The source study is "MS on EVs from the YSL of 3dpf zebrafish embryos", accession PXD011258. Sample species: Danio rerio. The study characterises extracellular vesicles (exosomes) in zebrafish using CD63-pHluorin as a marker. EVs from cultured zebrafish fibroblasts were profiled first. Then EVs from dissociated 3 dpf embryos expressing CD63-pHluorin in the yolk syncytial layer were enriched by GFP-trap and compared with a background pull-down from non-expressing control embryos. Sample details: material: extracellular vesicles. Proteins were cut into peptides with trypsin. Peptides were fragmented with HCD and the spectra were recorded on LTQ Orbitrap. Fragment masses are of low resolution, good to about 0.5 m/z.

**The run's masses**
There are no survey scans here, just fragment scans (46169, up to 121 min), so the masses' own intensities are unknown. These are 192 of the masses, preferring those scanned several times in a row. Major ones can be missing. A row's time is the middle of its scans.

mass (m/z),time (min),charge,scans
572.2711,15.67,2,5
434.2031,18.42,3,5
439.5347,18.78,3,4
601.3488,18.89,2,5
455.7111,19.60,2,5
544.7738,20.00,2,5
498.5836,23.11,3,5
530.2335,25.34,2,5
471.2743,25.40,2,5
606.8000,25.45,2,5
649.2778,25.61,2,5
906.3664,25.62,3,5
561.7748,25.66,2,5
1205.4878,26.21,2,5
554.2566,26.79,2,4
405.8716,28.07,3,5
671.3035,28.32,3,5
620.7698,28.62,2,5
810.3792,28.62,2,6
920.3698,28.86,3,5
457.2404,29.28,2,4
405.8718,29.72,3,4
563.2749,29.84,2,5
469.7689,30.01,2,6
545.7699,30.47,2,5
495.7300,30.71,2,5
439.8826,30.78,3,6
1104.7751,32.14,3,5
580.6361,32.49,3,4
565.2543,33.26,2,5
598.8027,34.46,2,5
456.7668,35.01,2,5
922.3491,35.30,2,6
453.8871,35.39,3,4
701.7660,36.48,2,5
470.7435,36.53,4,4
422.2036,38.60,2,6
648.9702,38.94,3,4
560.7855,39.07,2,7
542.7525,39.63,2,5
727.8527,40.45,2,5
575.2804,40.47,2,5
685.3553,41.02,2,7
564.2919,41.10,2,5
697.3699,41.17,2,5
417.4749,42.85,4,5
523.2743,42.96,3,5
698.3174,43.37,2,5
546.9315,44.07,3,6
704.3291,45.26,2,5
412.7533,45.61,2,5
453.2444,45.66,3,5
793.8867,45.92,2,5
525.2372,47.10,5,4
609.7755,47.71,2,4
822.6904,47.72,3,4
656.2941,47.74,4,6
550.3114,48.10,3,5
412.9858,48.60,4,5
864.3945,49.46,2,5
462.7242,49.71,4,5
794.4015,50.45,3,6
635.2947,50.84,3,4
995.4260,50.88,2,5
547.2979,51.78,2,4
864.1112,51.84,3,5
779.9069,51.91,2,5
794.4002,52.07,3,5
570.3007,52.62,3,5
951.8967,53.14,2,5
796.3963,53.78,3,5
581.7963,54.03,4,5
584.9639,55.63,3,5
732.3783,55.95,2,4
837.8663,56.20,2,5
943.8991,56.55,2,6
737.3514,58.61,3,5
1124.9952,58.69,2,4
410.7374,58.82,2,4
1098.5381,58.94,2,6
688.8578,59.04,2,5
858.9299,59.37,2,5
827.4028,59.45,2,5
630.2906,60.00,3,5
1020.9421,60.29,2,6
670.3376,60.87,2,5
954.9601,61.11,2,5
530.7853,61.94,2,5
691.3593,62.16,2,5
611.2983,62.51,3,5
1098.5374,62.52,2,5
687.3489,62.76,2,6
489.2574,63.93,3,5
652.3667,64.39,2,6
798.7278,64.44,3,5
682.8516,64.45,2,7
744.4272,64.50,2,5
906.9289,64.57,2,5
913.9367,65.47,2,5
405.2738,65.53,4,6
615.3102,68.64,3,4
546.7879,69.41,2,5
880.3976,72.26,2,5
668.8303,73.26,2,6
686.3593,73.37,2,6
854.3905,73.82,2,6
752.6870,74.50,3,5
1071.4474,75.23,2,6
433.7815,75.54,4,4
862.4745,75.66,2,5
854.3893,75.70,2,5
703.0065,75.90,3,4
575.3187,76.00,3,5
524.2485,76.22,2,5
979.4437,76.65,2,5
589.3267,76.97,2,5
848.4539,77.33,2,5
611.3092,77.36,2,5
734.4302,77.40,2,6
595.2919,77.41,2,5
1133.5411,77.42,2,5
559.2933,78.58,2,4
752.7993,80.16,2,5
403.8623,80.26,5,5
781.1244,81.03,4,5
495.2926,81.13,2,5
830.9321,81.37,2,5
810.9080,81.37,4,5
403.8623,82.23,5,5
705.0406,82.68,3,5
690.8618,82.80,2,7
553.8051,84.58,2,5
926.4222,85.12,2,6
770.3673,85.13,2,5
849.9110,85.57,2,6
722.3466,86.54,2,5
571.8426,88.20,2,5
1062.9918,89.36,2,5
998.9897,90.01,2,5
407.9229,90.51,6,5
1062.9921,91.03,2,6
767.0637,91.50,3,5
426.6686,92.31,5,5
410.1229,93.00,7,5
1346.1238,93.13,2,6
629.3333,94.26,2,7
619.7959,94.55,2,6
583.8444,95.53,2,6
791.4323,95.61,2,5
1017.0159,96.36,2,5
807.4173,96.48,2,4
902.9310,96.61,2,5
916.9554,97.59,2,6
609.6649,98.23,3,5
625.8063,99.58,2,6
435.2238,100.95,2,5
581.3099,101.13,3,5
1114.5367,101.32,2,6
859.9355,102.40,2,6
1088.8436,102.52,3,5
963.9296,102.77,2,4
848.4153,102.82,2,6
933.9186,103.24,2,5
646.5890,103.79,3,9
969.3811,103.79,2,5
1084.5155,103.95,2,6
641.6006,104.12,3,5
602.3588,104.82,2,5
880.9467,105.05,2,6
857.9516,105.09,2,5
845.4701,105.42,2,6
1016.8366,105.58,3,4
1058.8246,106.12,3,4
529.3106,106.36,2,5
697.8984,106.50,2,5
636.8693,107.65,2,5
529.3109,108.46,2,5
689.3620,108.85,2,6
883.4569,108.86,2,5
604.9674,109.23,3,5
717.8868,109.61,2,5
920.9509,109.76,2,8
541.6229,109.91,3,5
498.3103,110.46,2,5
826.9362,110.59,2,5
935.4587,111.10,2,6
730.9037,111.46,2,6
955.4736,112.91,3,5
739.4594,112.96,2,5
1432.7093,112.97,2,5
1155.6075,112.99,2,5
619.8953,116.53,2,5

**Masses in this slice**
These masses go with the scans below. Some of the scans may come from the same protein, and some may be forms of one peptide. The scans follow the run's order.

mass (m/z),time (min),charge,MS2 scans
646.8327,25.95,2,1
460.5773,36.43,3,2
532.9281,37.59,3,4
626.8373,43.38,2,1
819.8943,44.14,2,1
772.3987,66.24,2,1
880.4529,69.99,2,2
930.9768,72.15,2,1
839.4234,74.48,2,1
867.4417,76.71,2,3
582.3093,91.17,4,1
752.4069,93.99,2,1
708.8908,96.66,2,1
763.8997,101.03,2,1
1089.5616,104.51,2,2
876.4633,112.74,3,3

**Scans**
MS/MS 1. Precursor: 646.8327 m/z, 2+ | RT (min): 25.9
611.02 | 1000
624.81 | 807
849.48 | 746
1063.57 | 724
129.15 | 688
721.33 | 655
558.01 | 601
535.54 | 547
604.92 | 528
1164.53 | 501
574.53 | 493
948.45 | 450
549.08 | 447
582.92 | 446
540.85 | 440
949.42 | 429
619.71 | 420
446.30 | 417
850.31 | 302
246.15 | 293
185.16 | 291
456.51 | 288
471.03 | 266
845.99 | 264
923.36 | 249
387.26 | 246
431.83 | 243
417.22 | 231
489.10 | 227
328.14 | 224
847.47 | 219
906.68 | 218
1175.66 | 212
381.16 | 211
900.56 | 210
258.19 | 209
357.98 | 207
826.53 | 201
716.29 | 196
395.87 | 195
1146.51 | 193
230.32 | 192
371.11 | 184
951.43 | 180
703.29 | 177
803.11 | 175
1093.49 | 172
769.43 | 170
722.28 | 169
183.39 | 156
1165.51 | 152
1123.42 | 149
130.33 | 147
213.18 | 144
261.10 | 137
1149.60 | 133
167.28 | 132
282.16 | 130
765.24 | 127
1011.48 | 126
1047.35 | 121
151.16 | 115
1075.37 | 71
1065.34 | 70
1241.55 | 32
Peptide: KTDVQFQAEAR
Confidence: 99%
What each peak is: 246.15 -> y2 | 446.30 -> y4 | 721.33 -> y6 | 849.48 -> y7 | 948.45 -> y8 | 1063.57 -> y9 | 1164.53 -> y10 | 582.92 -> y10++ | 230.32 -> b2 | 847.47 -> b7 | 213.18 -> b2-NH3 | 328.14 -> b3-NH3 | 900.56 -> b8-H2O | 722.28 -> y6 13C | 850.31 -> y7 13C | 1165.51 -> y10 13C

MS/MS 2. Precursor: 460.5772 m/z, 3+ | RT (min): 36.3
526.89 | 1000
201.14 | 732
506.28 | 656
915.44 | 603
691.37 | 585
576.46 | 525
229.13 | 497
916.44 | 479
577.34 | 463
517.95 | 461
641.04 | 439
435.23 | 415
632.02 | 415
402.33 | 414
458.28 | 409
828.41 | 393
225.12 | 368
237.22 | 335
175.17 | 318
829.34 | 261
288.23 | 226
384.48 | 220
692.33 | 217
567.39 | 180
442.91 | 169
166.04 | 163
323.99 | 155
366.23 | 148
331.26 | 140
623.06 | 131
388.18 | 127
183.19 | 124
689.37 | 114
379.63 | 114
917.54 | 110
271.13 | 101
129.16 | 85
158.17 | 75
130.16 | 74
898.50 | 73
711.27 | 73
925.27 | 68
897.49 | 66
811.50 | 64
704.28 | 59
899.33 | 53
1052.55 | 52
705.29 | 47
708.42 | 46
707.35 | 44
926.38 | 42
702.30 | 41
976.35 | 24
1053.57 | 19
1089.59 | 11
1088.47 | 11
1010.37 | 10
Peptide: VEVHSHNAAFIR
Confidence: 99%
What each peak is: 175.17 -> y1 | 288.23 -> y2 | 435.23 -> y3 | 506.28 -> y4 | 577.34 -> y5 | 691.37 -> y6 | 828.41 -> y7 | 915.44 -> y8 | 458.28 -> y8++ | 1052.55 -> y9 | 526.89 -> y9++ | 576.46 -> y10++ | 384.48 -> y10+++ | 641.04 -> y11++ | 229.13 -> b2 | 689.37 -> b6 | 402.33 -> b7++ | 158.17 -> y1-NH3 | 271.13 -> y2-NH3 | 897.49 -> y8-H2O | 898.50 -> y8-NH3 | 567.39 -> y10-H2O++ | 201.14 -> a2 | 692.33 -> y6 13C | 829.34 -> y7 13C | 899.33 -> y8-NH3 13C | 1053.57 -> y9 13C

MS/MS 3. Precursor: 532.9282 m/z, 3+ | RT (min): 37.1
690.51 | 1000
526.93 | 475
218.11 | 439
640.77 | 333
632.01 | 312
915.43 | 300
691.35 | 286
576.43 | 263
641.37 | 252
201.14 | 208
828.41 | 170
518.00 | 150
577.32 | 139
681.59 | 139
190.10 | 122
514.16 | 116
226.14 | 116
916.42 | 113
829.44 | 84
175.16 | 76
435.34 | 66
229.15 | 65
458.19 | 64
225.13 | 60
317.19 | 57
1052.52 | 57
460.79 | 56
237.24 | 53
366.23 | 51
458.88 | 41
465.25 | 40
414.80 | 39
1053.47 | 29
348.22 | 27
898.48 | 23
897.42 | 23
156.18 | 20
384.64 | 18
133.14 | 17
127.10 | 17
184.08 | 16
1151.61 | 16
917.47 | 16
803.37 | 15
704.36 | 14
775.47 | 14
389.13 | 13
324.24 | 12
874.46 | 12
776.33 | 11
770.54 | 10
Relative to scan 2, the neutral mass is about 217.05 Da heavier. Shared peaks include scan 2's y5, y6, y7, y8, y8++, y9, y10++ and y11++.
Peptide: GC[Carbamidomethyl]VEVHSHNAAFIR
Confidence: 99%
What each peak is: 175.16 -> y1 | 435.34 -> y3 | 577.32 -> y5 | 691.35 -> y6 | 828.41 -> y7 | 414.80 -> y7++ | 915.43 -> y8 | 458.19 -> y8++ | 1052.52 -> y9 | 1151.61 -> y10 | 576.43 -> y10++ | 640.77 -> y11++ | 690.51 -> y12++ | 460.79 -> y12+++ | 514.16 -> y13+++ | 218.11 -> b2 | 317.19 -> b3 | 897.42 -> y8-H2O | 898.48 -> y8-NH3 | 518.00 -> y9-H2O++ | 632.01 -> y11-H2O++ | 681.59 -> y12-H2O++ | 190.10 -> a2 | 829.44 -> y7 13C | 916.42 -> y8 13C | 1053.47 -> y9 13C

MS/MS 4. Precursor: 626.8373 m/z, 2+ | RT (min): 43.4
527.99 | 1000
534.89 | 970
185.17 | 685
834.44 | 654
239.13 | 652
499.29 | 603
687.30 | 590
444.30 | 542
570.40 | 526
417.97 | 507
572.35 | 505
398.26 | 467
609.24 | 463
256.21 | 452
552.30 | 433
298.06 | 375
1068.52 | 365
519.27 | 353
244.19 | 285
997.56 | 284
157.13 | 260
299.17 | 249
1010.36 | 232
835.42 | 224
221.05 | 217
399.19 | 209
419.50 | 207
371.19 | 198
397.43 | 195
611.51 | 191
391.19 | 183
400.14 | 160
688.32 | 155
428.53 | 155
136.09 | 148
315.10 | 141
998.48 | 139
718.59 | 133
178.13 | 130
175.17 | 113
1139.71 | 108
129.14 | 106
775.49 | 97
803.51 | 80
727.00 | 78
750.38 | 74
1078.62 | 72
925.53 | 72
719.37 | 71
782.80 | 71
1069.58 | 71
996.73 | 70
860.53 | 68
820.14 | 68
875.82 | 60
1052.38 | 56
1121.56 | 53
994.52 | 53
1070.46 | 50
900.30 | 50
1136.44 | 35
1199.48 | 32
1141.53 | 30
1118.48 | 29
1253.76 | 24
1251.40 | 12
Peptide: LAAYFDKPTAR
Confidence: 99%
What each peak is: 175.17 -> y1 | 444.30 -> y4 | 572.35 -> y5 | 687.30 -> y6 | 834.44 -> y7 | 417.97 -> y7++ | 997.56 -> y8 | 499.29 -> y8++ | 1068.52 -> y9 | 534.89 -> y9++ | 1139.71 -> y10 | 570.40 -> y10++ | 185.17 -> b2 | 256.21 -> b3 | 1078.62 -> b10 | 1121.56 -> y10-H2O | 391.19 -> a4 | 157.13 -> a2 or y1-H2O | 136.09 -> Y immonium | 688.32 -> y6 13C | 835.42 -> y7 13C | 998.48 -> y8 13C | 1069.58 -> y9 13C

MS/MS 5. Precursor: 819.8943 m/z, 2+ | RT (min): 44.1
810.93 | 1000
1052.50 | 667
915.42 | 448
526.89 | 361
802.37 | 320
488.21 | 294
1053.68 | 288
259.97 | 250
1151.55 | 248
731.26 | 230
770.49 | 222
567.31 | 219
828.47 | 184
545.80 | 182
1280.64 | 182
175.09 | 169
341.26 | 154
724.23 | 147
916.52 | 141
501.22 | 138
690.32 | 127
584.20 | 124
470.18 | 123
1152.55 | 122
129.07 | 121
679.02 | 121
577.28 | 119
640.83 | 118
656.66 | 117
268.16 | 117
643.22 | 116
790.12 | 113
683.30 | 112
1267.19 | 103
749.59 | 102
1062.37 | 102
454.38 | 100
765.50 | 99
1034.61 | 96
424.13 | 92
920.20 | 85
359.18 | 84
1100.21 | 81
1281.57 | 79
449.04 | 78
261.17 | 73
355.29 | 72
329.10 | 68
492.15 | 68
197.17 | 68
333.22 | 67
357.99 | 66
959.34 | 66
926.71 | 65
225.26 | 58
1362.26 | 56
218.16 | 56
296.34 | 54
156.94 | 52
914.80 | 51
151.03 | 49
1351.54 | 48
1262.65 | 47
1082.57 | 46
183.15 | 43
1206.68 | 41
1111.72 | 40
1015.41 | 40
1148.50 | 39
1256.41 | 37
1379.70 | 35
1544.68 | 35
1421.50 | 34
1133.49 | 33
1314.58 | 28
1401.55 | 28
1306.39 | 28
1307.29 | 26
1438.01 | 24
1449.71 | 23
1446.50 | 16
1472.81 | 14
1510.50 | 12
Compared with scan 3, this peptide measures about 42.01 Da heavier. The peaks in common include that scan's y1, y5, y7, y8, y9, y10, y11++ and y12++. Moved by the same mass: scan 3's b2 to 259.97, b3 to 359.18.
Peptide: [Acetyl]-GC[Carbamidomethyl]VEVHSHNAAFIR
Confidence: 85%
What each peak is: 175.09 -> y1 | 577.28 -> y5 | 828.47 -> y7 | 915.42 -> y8 | 1052.50 -> y9 | 526.89 -> y9++ | 1151.55 -> y10 | 1280.64 -> y11 | 640.83 -> y11++ | 1379.70 -> y12 | 690.32 -> y12++ | 770.49 -> y13++ | 259.97 -> b2 | 359.18 -> b3 | 724.23 -> b6 | 1062.37 -> b9 | 1133.49 -> b10 | 1351.54 -> b12 | 1262.65 -> y11-H2O | 470.18 -> b4-H2O | 1446.50 -> b13-H2O | 488.21 -> b4 or y4-H2O | 567.31 -> b10++ or y10-H2O++ | 810.93 -> precursor-H2O++ | 916.52 -> y8 13C | 1053.68 -> y9 13C | 1152.55 -> y10 13C | 1281.57 -> y11 13C

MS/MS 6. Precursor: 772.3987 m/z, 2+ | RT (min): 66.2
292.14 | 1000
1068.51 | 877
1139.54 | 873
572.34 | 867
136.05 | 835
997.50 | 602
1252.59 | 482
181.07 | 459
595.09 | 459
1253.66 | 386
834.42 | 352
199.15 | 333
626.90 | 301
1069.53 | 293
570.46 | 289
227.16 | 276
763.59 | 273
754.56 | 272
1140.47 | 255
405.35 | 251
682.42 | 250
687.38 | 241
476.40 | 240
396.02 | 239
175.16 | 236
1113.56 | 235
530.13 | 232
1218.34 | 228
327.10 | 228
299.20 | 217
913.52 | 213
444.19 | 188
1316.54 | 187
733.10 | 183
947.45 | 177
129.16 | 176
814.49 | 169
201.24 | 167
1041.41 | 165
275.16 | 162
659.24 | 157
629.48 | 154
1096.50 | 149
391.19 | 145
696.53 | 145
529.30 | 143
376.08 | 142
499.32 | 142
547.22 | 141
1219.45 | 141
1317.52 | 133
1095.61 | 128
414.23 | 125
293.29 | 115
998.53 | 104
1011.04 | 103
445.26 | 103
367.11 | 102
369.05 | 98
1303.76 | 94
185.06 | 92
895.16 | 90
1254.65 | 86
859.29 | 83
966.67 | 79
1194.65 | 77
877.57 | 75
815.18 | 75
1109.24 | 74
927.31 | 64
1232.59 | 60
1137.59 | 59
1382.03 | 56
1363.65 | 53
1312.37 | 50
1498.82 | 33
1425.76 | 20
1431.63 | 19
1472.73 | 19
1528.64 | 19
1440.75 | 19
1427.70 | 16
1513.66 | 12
Compared with scan 4, this peptide measures about 291.12 Da heavier. Recurring here: scan 4's y5, y6, y7, y8, y8++, y9, y10 and y10++. Moved by the same mass: scan 4's b3 to 547.22 (b5 here).
Peptide: YQLAAYFDKPTAR
Confidence: 99%
What each peak is: 175.16 -> y1 | 444.19 -> y4 | 572.34 -> y5 | 687.38 -> y6 | 834.42 -> y7 | 997.50 -> y8 | 499.32 -> y8++ | 1068.51 -> y9 | 1139.54 -> y10 | 570.46 -> y10++ | 1252.59 -> y11 | 626.90 -> y11++ | 292.14 -> b2 | 405.35 -> b3 | 547.22 -> b5 | 1363.65 -> y12-NH3 | 275.16 -> b2-NH3 | 529.30 -> b5-H2O | 763.59 -> precursor-H2O++ | 998.53 -> y8 13C | 1069.53 -> y9 13C | 1140.47 -> y10 13C | 1253.66 -> y11 13C

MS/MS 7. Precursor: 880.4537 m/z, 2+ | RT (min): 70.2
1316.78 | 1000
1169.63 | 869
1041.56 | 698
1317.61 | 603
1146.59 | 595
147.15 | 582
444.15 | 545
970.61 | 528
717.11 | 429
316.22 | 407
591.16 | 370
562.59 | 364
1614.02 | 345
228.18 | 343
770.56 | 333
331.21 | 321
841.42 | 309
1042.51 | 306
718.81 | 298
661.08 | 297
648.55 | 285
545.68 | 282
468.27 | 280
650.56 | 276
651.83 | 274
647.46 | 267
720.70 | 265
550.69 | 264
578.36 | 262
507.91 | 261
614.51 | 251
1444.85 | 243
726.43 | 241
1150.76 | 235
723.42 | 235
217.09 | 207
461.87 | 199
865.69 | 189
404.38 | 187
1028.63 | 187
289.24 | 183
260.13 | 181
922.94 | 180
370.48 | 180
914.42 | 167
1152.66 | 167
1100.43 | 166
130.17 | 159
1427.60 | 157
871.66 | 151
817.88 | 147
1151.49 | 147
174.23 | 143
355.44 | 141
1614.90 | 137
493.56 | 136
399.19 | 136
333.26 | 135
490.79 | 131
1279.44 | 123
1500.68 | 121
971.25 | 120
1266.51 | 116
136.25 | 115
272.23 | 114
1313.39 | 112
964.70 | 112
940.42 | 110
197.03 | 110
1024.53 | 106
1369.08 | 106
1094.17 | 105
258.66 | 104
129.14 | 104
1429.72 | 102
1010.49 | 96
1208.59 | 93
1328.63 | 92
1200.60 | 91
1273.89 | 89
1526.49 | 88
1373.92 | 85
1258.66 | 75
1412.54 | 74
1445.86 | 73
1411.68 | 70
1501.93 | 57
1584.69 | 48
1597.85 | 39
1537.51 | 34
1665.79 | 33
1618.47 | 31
Peptide: TDVQFQAEARPSVALQ
Confidence: 99%
What each peak is: 147.15 -> y1 | 260.13 -> y2 | 331.21 -> y3 | 614.51 -> y6 | 770.56 -> y7 | 841.42 -> y8 | 970.61 -> y9 | 1041.56 -> y10 | 1169.63 -> y11 | 1316.78 -> y12 | 1444.85 -> y13 | 217.09 -> b2 | 316.22 -> b3 | 444.15 -> b4 | 591.16 -> b5 | 1146.59 -> b10 | 1429.72 -> b13 | 1500.68 -> b14 | 1614.02 -> b15 | 129.14 -> y1-H2O | 130.17 -> y1-NH3 | 1024.53 -> y10-NH3 | 1152.66 -> y11-NH3 | 1411.68 -> b13-H2O | 871.66 -> precursor-H2O++ | 1042.51 -> y10 13C | 1317.61 -> y12 13C | 1445.86 -> y13 13C | 1614.90 -> b15 13C

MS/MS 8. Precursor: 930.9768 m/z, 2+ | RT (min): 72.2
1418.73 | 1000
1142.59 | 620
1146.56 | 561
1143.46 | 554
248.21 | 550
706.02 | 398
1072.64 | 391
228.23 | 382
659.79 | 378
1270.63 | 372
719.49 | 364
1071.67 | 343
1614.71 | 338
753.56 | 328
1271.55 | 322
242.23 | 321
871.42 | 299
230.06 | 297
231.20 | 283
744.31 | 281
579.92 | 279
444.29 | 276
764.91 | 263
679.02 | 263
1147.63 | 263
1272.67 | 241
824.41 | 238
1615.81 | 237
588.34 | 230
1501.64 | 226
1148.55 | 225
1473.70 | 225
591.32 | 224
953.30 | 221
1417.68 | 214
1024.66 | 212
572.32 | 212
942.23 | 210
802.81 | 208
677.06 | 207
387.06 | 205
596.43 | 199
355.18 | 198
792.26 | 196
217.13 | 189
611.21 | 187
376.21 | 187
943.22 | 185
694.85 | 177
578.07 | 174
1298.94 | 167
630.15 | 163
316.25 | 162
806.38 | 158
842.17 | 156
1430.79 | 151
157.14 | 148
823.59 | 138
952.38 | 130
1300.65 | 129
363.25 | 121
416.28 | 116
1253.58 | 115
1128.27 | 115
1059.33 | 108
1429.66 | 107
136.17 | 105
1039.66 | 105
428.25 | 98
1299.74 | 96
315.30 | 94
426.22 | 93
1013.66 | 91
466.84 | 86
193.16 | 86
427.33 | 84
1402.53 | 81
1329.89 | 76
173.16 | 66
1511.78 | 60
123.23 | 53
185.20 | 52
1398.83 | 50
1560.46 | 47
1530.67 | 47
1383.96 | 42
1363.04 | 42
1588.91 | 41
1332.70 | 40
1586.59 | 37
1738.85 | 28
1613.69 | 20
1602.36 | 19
Compared with scan 7, this peptide measures about 101.05 Da heavier. Recurring here: scan 7's b2, b3, b4, b5, b10, b13 and b15. Moved by the same mass: scan 7's y1 to 248.21 (y2 here), y7 to 871.42 (y8 here), y9 to 1071.67 (y10 here), y10 to 1142.59 (y11 here), y11 to 1270.63 (y12 here).
Peptide: TDVQFQAEARPSVALQT
Confidence: 99%
What each peak is: 248.21 -> y2 | 871.42 -> y8 | 1071.67 -> y10 | 1142.59 -> y11 | 1270.63 -> y12 | 1417.68 -> y13 | 217.13 -> b2 | 316.25 -> b3 | 444.29 -> b4 | 591.32 -> b5 | 719.49 -> b6 | 1146.56 -> b10 | 1429.66 -> b13 | 1613.69 -> b15 | 230.06 -> y2-H2O | 426.22 -> b4-H2O | 416.28 -> a4 | 1143.46 -> y11 13C | 1147.63 -> b10 13C | 1271.55 -> y12 13C

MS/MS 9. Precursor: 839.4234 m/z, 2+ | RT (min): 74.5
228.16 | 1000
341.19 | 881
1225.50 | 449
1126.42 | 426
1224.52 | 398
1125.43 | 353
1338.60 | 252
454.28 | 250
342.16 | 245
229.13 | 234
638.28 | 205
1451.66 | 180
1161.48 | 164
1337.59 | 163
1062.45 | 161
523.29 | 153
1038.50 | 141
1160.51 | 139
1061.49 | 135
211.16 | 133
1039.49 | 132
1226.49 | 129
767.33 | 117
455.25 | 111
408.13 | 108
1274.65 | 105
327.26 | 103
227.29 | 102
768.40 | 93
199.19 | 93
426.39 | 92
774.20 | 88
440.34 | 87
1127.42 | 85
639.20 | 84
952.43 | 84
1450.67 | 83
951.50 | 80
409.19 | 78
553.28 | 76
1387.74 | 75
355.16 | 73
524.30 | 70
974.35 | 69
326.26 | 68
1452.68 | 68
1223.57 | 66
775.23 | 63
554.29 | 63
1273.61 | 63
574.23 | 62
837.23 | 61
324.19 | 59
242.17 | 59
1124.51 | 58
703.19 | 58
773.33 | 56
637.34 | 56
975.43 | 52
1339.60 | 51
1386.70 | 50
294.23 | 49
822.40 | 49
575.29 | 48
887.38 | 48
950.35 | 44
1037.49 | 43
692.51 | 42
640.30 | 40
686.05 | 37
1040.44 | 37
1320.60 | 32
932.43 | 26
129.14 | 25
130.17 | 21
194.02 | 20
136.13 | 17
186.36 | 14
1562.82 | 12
Peptide: VQLIVSSIAEN[Deamidated]DNM[Oxidation]K
Confidence: 70%
Not ruled out: VQLIVSSIAENDN[Deamidated]M[Oxidation]K (confidence 25%)
The fragments leave the site open.
What each peak is, taking the likeliest candidate: 294.23 -> y2 | 408.13 -> y3 | 523.29 -> y4 | 638.28 -> y5 | 767.33 -> y6 | 951.50 -> y8 | 1038.50 -> y9 | 1125.43 -> y10 | 1224.52 -> y11 | 1337.59 -> y12 | 1450.67 -> y13 | 228.16 -> b2 | 341.19 -> b3 | 454.28 -> b4 | 553.28 -> b5 | 129.14 -> y1-H2O | 1320.60 -> y12-NH3 | 211.16 -> b2-NH3 | 324.19 -> b3-NH3 | 822.40 -> b8-H2O | 426.39 -> a4 | 524.30 -> y4 13C | 639.20 -> y5 13C

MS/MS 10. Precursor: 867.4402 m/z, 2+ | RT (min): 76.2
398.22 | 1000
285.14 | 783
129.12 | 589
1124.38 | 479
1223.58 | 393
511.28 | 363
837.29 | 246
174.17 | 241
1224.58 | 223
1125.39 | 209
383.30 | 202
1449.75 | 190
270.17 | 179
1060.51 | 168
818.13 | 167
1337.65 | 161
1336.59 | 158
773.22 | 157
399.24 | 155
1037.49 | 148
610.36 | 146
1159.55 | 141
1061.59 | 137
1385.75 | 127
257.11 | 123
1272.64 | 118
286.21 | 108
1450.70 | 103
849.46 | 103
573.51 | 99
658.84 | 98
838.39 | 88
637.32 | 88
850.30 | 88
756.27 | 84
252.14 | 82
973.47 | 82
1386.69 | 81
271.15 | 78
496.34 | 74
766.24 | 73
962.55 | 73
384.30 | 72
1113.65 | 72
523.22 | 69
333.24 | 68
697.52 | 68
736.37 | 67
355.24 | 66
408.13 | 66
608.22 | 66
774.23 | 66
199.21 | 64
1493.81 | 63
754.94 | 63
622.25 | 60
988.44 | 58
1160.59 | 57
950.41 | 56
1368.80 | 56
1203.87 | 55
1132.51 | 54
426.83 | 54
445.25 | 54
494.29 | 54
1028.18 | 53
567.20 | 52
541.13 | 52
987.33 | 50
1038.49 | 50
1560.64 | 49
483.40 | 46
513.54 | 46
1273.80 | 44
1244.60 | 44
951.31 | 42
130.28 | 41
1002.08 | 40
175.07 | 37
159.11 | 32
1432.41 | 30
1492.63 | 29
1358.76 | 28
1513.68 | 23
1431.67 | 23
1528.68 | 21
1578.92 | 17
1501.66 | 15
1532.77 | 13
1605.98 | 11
Peptide: [Carbamidomethyl]-VQLIVSSIAENDNM[Oxidation]K
Confidence: 70%
What each peak is: 408.13 -> y3 | 523.22 -> y4 | 637.32 -> y5 | 766.24 -> y6 | 837.29 -> y7 | 950.41 -> y8 | 1037.49 -> y9 | 1124.38 -> y10 | 1223.58 -> y11 | 1336.59 -> y12 | 1449.75 -> y13 | 285.14 -> b2 | 398.22 -> b3 | 511.28 -> b4 | 610.36 -> b5 | 697.52 -> b6 | 1431.67 -> y13-H2O | 1560.64 -> y14-NH3 | 494.29 -> b4-NH3 | 129.12 -> a1 | 257.11 -> a2 | 483.40 -> a4 | 399.24 -> b3 13C | 838.39 -> y7 13C | 951.31 -> y8 13C | 1038.49 -> y9 13C | 1125.39 -> y10 13C | 1224.58 -> y11 13C | 1337.65 -> y12 13C | 1450.70 -> y13 13C

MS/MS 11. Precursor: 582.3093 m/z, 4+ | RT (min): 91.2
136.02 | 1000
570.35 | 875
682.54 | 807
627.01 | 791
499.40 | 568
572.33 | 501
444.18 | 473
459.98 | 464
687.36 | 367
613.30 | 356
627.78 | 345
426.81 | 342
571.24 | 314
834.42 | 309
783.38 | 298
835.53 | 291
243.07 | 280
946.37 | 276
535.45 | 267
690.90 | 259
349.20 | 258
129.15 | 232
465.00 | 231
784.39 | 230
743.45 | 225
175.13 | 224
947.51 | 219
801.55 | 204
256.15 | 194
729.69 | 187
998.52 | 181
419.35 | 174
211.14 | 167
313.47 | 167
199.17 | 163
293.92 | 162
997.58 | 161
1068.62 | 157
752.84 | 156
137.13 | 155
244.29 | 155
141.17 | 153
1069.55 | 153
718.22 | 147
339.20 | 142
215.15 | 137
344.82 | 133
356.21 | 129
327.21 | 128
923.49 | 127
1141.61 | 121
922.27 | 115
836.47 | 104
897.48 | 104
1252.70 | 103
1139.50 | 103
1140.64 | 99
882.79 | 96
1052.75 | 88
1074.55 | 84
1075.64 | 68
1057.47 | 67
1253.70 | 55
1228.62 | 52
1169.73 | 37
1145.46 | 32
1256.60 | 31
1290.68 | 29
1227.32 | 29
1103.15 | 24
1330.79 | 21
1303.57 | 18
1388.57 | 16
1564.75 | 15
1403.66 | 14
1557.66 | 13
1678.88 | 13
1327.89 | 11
Peptide: [Carbamidomethyl]-ADQKLLGYQLAAYFDKPTAR
Confidence: 45%
Not ruled out: AD[Carbamidomethyl]QKLLGYQLAAYFDKPTAR (confidence 20%); ADQK[Carbamidomethyl]LLGYQLAAYFDKPTAR (confidence 5%)
The fragments leave the site open.
What each peak is, taking the likeliest candidate: 175.13 -> y1 | 444.18 -> y4 | 572.33 -> y5 | 687.36 -> y6 | 834.42 -> y7 | 997.58 -> y8 | 499.40 -> y8++ | 1068.62 -> y9 | 1139.50 -> y10 | 570.35 -> y10++ | 1252.70 -> y11 | 627.01 -> y11++ | 690.90 -> y12++ | 129.15 -> b1 | 613.30 -> b5 | 783.38 -> b7 | 946.37 -> b8 | 1074.55 -> b9 | 718.22 -> b19+++ | 1057.47 -> b9-NH3 | 1169.73 -> b10-H2O | 136.02 -> Y immonium | 1075.64 -> b9 13C | 1253.70 -> y11 13C

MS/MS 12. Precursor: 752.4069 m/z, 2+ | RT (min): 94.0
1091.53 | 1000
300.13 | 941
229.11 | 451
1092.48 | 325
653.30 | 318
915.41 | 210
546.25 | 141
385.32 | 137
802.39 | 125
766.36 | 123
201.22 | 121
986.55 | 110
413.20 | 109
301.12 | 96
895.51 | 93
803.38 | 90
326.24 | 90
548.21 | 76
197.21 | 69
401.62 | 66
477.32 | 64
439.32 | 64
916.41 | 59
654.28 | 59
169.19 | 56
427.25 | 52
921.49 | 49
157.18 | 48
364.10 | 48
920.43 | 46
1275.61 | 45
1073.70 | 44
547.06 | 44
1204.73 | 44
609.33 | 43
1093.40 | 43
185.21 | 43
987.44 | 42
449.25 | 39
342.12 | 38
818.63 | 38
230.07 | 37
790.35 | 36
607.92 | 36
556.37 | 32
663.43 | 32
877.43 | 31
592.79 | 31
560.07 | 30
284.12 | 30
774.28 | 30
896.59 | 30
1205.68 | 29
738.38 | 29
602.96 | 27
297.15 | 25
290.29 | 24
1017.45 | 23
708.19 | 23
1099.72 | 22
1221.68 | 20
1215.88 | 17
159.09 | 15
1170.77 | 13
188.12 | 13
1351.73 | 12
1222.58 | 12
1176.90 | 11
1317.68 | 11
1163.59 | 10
Peptide: VEALPVELPEHIAS
Confidence: 99%
What each peak is: 290.29 -> y3 | 427.25 -> y4 | 556.37 -> y5 | 653.30 -> y6 | 766.36 -> y7 | 895.51 -> y8 | 1091.53 -> y10 | 546.25 -> y10++ | 1204.73 -> y11 | 602.96 -> y11++ | 1275.61 -> y12 | 229.11 -> b2 | 300.13 -> b3 | 413.20 -> b4 | 609.33 -> b6 | 738.38 -> b7 | 159.09 -> y2-H2O | 877.43 -> y8-H2O | 201.22 -> a2 | 385.32 -> a4 | 654.28 -> y6 13C | 896.59 -> y8 13C | 1092.48 -> y10 13C | 1205.68 -> y11 13C

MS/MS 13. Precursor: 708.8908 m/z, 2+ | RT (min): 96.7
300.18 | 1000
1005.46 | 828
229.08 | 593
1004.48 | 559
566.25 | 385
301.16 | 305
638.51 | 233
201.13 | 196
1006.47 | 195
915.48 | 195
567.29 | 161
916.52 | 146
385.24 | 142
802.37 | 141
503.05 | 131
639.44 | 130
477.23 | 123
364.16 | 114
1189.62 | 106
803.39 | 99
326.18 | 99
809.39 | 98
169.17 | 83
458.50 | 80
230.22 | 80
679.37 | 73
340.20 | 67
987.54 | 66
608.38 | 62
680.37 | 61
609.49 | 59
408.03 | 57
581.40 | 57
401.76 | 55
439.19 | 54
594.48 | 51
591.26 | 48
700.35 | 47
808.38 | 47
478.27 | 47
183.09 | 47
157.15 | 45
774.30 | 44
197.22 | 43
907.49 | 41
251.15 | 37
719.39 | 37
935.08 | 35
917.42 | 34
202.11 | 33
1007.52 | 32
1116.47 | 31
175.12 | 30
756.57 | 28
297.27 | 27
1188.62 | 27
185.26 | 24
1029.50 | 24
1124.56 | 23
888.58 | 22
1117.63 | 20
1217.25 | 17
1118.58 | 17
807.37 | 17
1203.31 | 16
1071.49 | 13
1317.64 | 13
Relative to scan 12, the neutral mass is about 87.03 Da lighter. Recurring here: scan 12's b2 and b3. Moved by the same mass: scan 12's y4 to 340.20 (y3 here), y6 to 566.25 (y5 here), y7 to 679.37 (y6 here), y8 to 808.38 (y7 here), y10 to 1004.48 (y9 here).
Peptide: VEALPVELPEHIA
Confidence: 99%
What each peak is: 340.20 -> y3 | 566.25 -> y5 | 679.37 -> y6 | 808.38 -> y7 | 907.49 -> y8 | 1004.48 -> y9 | 503.05 -> y9++ | 1188.62 -> y11 | 1317.64 -> y12 | 229.08 -> b2 | 300.18 -> b3 | 591.26 -> b6-H2O | 201.13 -> a2 | 385.24 -> a4 | 581.40 -> a6 | 567.29 -> y5 13C

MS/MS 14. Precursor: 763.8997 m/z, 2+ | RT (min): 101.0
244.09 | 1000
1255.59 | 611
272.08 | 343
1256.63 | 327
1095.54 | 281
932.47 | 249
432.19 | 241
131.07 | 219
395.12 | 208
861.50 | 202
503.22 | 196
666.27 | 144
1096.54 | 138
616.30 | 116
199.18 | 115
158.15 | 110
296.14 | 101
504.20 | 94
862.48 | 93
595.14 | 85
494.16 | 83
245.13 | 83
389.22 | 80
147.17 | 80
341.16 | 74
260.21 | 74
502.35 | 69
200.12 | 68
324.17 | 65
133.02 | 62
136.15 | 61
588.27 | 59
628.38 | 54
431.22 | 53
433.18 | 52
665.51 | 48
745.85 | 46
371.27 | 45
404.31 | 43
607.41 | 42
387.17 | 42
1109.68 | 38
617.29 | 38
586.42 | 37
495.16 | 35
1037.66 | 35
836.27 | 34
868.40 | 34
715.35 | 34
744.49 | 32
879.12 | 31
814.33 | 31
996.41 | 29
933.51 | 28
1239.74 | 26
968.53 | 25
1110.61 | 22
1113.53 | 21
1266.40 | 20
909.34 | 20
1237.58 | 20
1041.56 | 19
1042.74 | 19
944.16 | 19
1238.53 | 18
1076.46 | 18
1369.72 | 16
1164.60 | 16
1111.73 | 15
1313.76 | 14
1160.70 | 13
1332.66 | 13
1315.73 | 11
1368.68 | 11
Peptide: [Carbamidomethyl]-TLC[Carbamidomethyl]YAVPYIEIK
Confidence: 80%
What each peak is: 147.17 -> y1 | 260.21 -> y2 | 389.22 -> y3 | 502.35 -> y4 | 665.51 -> y5 | 861.50 -> y7 | 431.22 -> y7++ | 932.47 -> y8 | 1095.54 -> y9 | 1255.59 -> y10 | 628.38 -> y10++ | 272.08 -> b2 | 432.19 -> b3 | 595.14 -> b4 | 666.27 -> b5 | 371.27 -> y3-H2O | 744.49 -> y6-H2O | 1237.58 -> y10-H2O | 131.07 -> a1 | 244.09 -> a2 | 404.31 -> a3 | 136.15 -> Y immonium | 433.18 -> b3 13C | 933.51 -> y8 13C | 1096.54 -> y9 13C | 1256.63 -> y10 13C

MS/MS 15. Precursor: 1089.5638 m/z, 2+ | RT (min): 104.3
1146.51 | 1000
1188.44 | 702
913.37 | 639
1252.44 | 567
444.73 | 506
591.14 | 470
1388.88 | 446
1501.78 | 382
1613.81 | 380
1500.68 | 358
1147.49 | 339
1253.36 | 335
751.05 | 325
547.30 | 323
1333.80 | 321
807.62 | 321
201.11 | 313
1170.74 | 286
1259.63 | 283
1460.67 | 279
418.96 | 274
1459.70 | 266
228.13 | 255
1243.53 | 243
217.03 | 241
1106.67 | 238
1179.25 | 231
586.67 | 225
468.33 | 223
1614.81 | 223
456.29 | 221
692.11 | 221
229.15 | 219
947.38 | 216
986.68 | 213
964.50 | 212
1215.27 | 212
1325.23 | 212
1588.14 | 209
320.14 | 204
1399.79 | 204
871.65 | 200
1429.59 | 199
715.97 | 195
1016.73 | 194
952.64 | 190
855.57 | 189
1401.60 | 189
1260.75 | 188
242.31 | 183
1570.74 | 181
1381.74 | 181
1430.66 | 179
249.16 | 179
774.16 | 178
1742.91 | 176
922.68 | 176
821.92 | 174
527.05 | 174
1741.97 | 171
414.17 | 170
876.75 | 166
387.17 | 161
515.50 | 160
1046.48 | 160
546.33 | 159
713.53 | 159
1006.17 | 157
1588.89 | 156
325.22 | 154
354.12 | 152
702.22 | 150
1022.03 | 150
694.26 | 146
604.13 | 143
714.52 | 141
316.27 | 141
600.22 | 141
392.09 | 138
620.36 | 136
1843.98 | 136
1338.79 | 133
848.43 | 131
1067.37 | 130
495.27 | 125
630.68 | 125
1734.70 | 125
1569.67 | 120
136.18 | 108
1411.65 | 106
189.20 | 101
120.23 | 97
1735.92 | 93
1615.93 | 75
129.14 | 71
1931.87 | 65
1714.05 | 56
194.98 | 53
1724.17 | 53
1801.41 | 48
Compared with scan 8, this peptide measures about 317.17 Da heavier. Shared peaks include scan 8's b2, b5, b10, b13 and b15. Moved by the same mass: that scan's y8 to 1188.44 (y11 here), y10 to 1388.88 (y13 here), y11 to 1459.70 (y14 here), y13 to 1734.70 (y16 here).
Peptide: TDVQFQAEARPSVALQTFAV
Confidence: 99%
What each peak is: 189.20 -> y2 | 848.43 -> y8 | 1188.44 -> y11 | 1259.63 -> y12 | 1388.88 -> y13 | 1459.70 -> y14 | 1734.70 -> y16 | 217.03 -> b2 | 591.14 -> b5 | 1146.51 -> b10 | 1243.53 -> b11 | 1429.59 -> b13 | 1500.68 -> b14 | 751.05 -> b14++ | 1613.81 -> b15 | 807.62 -> b15++ | 1741.97 -> b16 | 1570.74 -> y15-NH3 | 702.22 -> b6-NH3 | 1411.65 -> b13-H2O | 1401.60 -> a13 | 1147.49 -> b10 13C | 1260.75 -> y12 13C | 1430.66 -> b13 13C | 1460.67 -> y14 13C | 1501.78 -> b14 13C | 1614.81 -> b15 13C | 1742.91 -> b16 13C

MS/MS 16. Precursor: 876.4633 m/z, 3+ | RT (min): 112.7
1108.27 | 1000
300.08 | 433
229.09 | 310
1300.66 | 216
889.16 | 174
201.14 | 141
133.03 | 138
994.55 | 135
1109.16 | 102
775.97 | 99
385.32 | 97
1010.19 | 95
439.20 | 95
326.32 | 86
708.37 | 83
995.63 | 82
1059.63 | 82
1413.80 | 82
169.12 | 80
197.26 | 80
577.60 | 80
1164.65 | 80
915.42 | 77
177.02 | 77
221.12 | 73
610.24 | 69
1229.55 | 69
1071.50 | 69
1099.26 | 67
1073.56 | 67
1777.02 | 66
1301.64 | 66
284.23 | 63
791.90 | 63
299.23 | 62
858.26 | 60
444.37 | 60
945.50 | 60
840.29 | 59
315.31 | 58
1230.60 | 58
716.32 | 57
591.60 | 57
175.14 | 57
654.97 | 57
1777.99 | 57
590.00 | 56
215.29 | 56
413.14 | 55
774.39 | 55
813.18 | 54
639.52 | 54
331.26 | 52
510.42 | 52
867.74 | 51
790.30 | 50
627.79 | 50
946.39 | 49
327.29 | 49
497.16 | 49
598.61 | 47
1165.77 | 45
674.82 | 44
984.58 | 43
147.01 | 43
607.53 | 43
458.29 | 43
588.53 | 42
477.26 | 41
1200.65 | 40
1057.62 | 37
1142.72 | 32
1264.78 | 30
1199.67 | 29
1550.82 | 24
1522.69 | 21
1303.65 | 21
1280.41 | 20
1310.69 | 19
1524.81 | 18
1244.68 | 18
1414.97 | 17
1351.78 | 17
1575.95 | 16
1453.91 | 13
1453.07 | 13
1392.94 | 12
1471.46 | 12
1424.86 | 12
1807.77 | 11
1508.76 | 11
Against scan 12, this peptide measures about 1123.57 Da heavier. The peaks in common include scan 12's b2, b3 and b4. Moved by the same mass, divided by the ion's charge: scan 12's y3 to 1413.80 (y13 here), y4 to 1550.82 (y14 here), y6 to 1777.02 (y16 here), y10++ to 1108.27 (y20++ here), y11++ to 1164.65 (y21++ here).
Peptide: VEALPVELPEHIASASFETYAVVR
Confidence: 99%
What each peak is: 175.14 -> y1 | 444.37 -> y4 | 708.37 -> y6 | 984.58 -> y8 | 1071.50 -> y9 | 1229.55 -> y11 | 1300.66 -> y12 | 1413.80 -> y13 | 1550.82 -> y14 | 775.97 -> y14++ | 1777.02 -> y16 | 889.16 -> y16++ | 945.50 -> y17++ | 1010.19 -> y18++ | 1108.27 -> y20++ | 1164.65 -> y21++ | 1264.78 -> y23++ | 229.09 -> b2 | 300.08 -> b3 | 413.14 -> b4 | 201.14 -> a2 | 1059.63 -> y19++ or b10-H2O | 1230.60 -> y11 13C | 1301.64 -> y12 13C | 1414.97 -> y13 13C | 1777.99 -> y16 13C

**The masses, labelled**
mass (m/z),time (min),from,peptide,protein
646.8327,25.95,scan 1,KTDVQFQAEAR,vtg1
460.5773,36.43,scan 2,VEVHSHNAAFIR,vtg1
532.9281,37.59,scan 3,GC[Carbamidomethyl]VEVHSHNAAFIR,vtg1
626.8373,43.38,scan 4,LAAYFDKPTAR,vtg1
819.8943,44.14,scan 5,[Acetyl]-GC[Carbamidomethyl]VEVHSHNAAFIR,vtg1
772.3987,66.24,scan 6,YQLAAYFDKPTAR,vtg1
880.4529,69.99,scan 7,TDVQFQAEARPSVALQ,vtg1
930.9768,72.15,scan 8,TDVQFQAEARPSVALQT,vtg1
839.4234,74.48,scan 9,VQLIVSSIAEN[Deamidated]DNM[Oxidation]K (site uncertain),vtg1
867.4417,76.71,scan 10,[Carbamidomethyl]-VQLIVSSIAENDNM[Oxidation]K (uncertain),"vtg1, if the peptide is right"
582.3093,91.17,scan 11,[Carbamidomethyl]-ADQKLLGYQLAAYFDKPTAR (only a guess),"vtg1, if the peptide is right"
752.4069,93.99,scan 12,VEALPVELPEHIAS,vtg1
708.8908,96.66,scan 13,VEALPVELPEHIA,vtg1
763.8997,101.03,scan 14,[Carbamidomethyl]-TLC[Carbamidomethyl]YAVPYIEIK (uncertain),"vtg1, if the peptide is right"
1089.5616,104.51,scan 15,TDVQFQAEARPSVALQTFAV,vtg1
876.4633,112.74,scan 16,VEALPVELPEHIASASFETYAVVR,vtg1

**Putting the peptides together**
- Scans 1, 2, 3, 4, 5, 6, 7, 8, 9, 12, 13, 15 and 16: 12 peptides of Vitellogenin 1 (vtg1, Q1LWN2). These scans cover residues 838-858, 897-920, 981-994 and 1186-1213 of its 1362 residues. Scans 10, 11 and 14 may belong here too.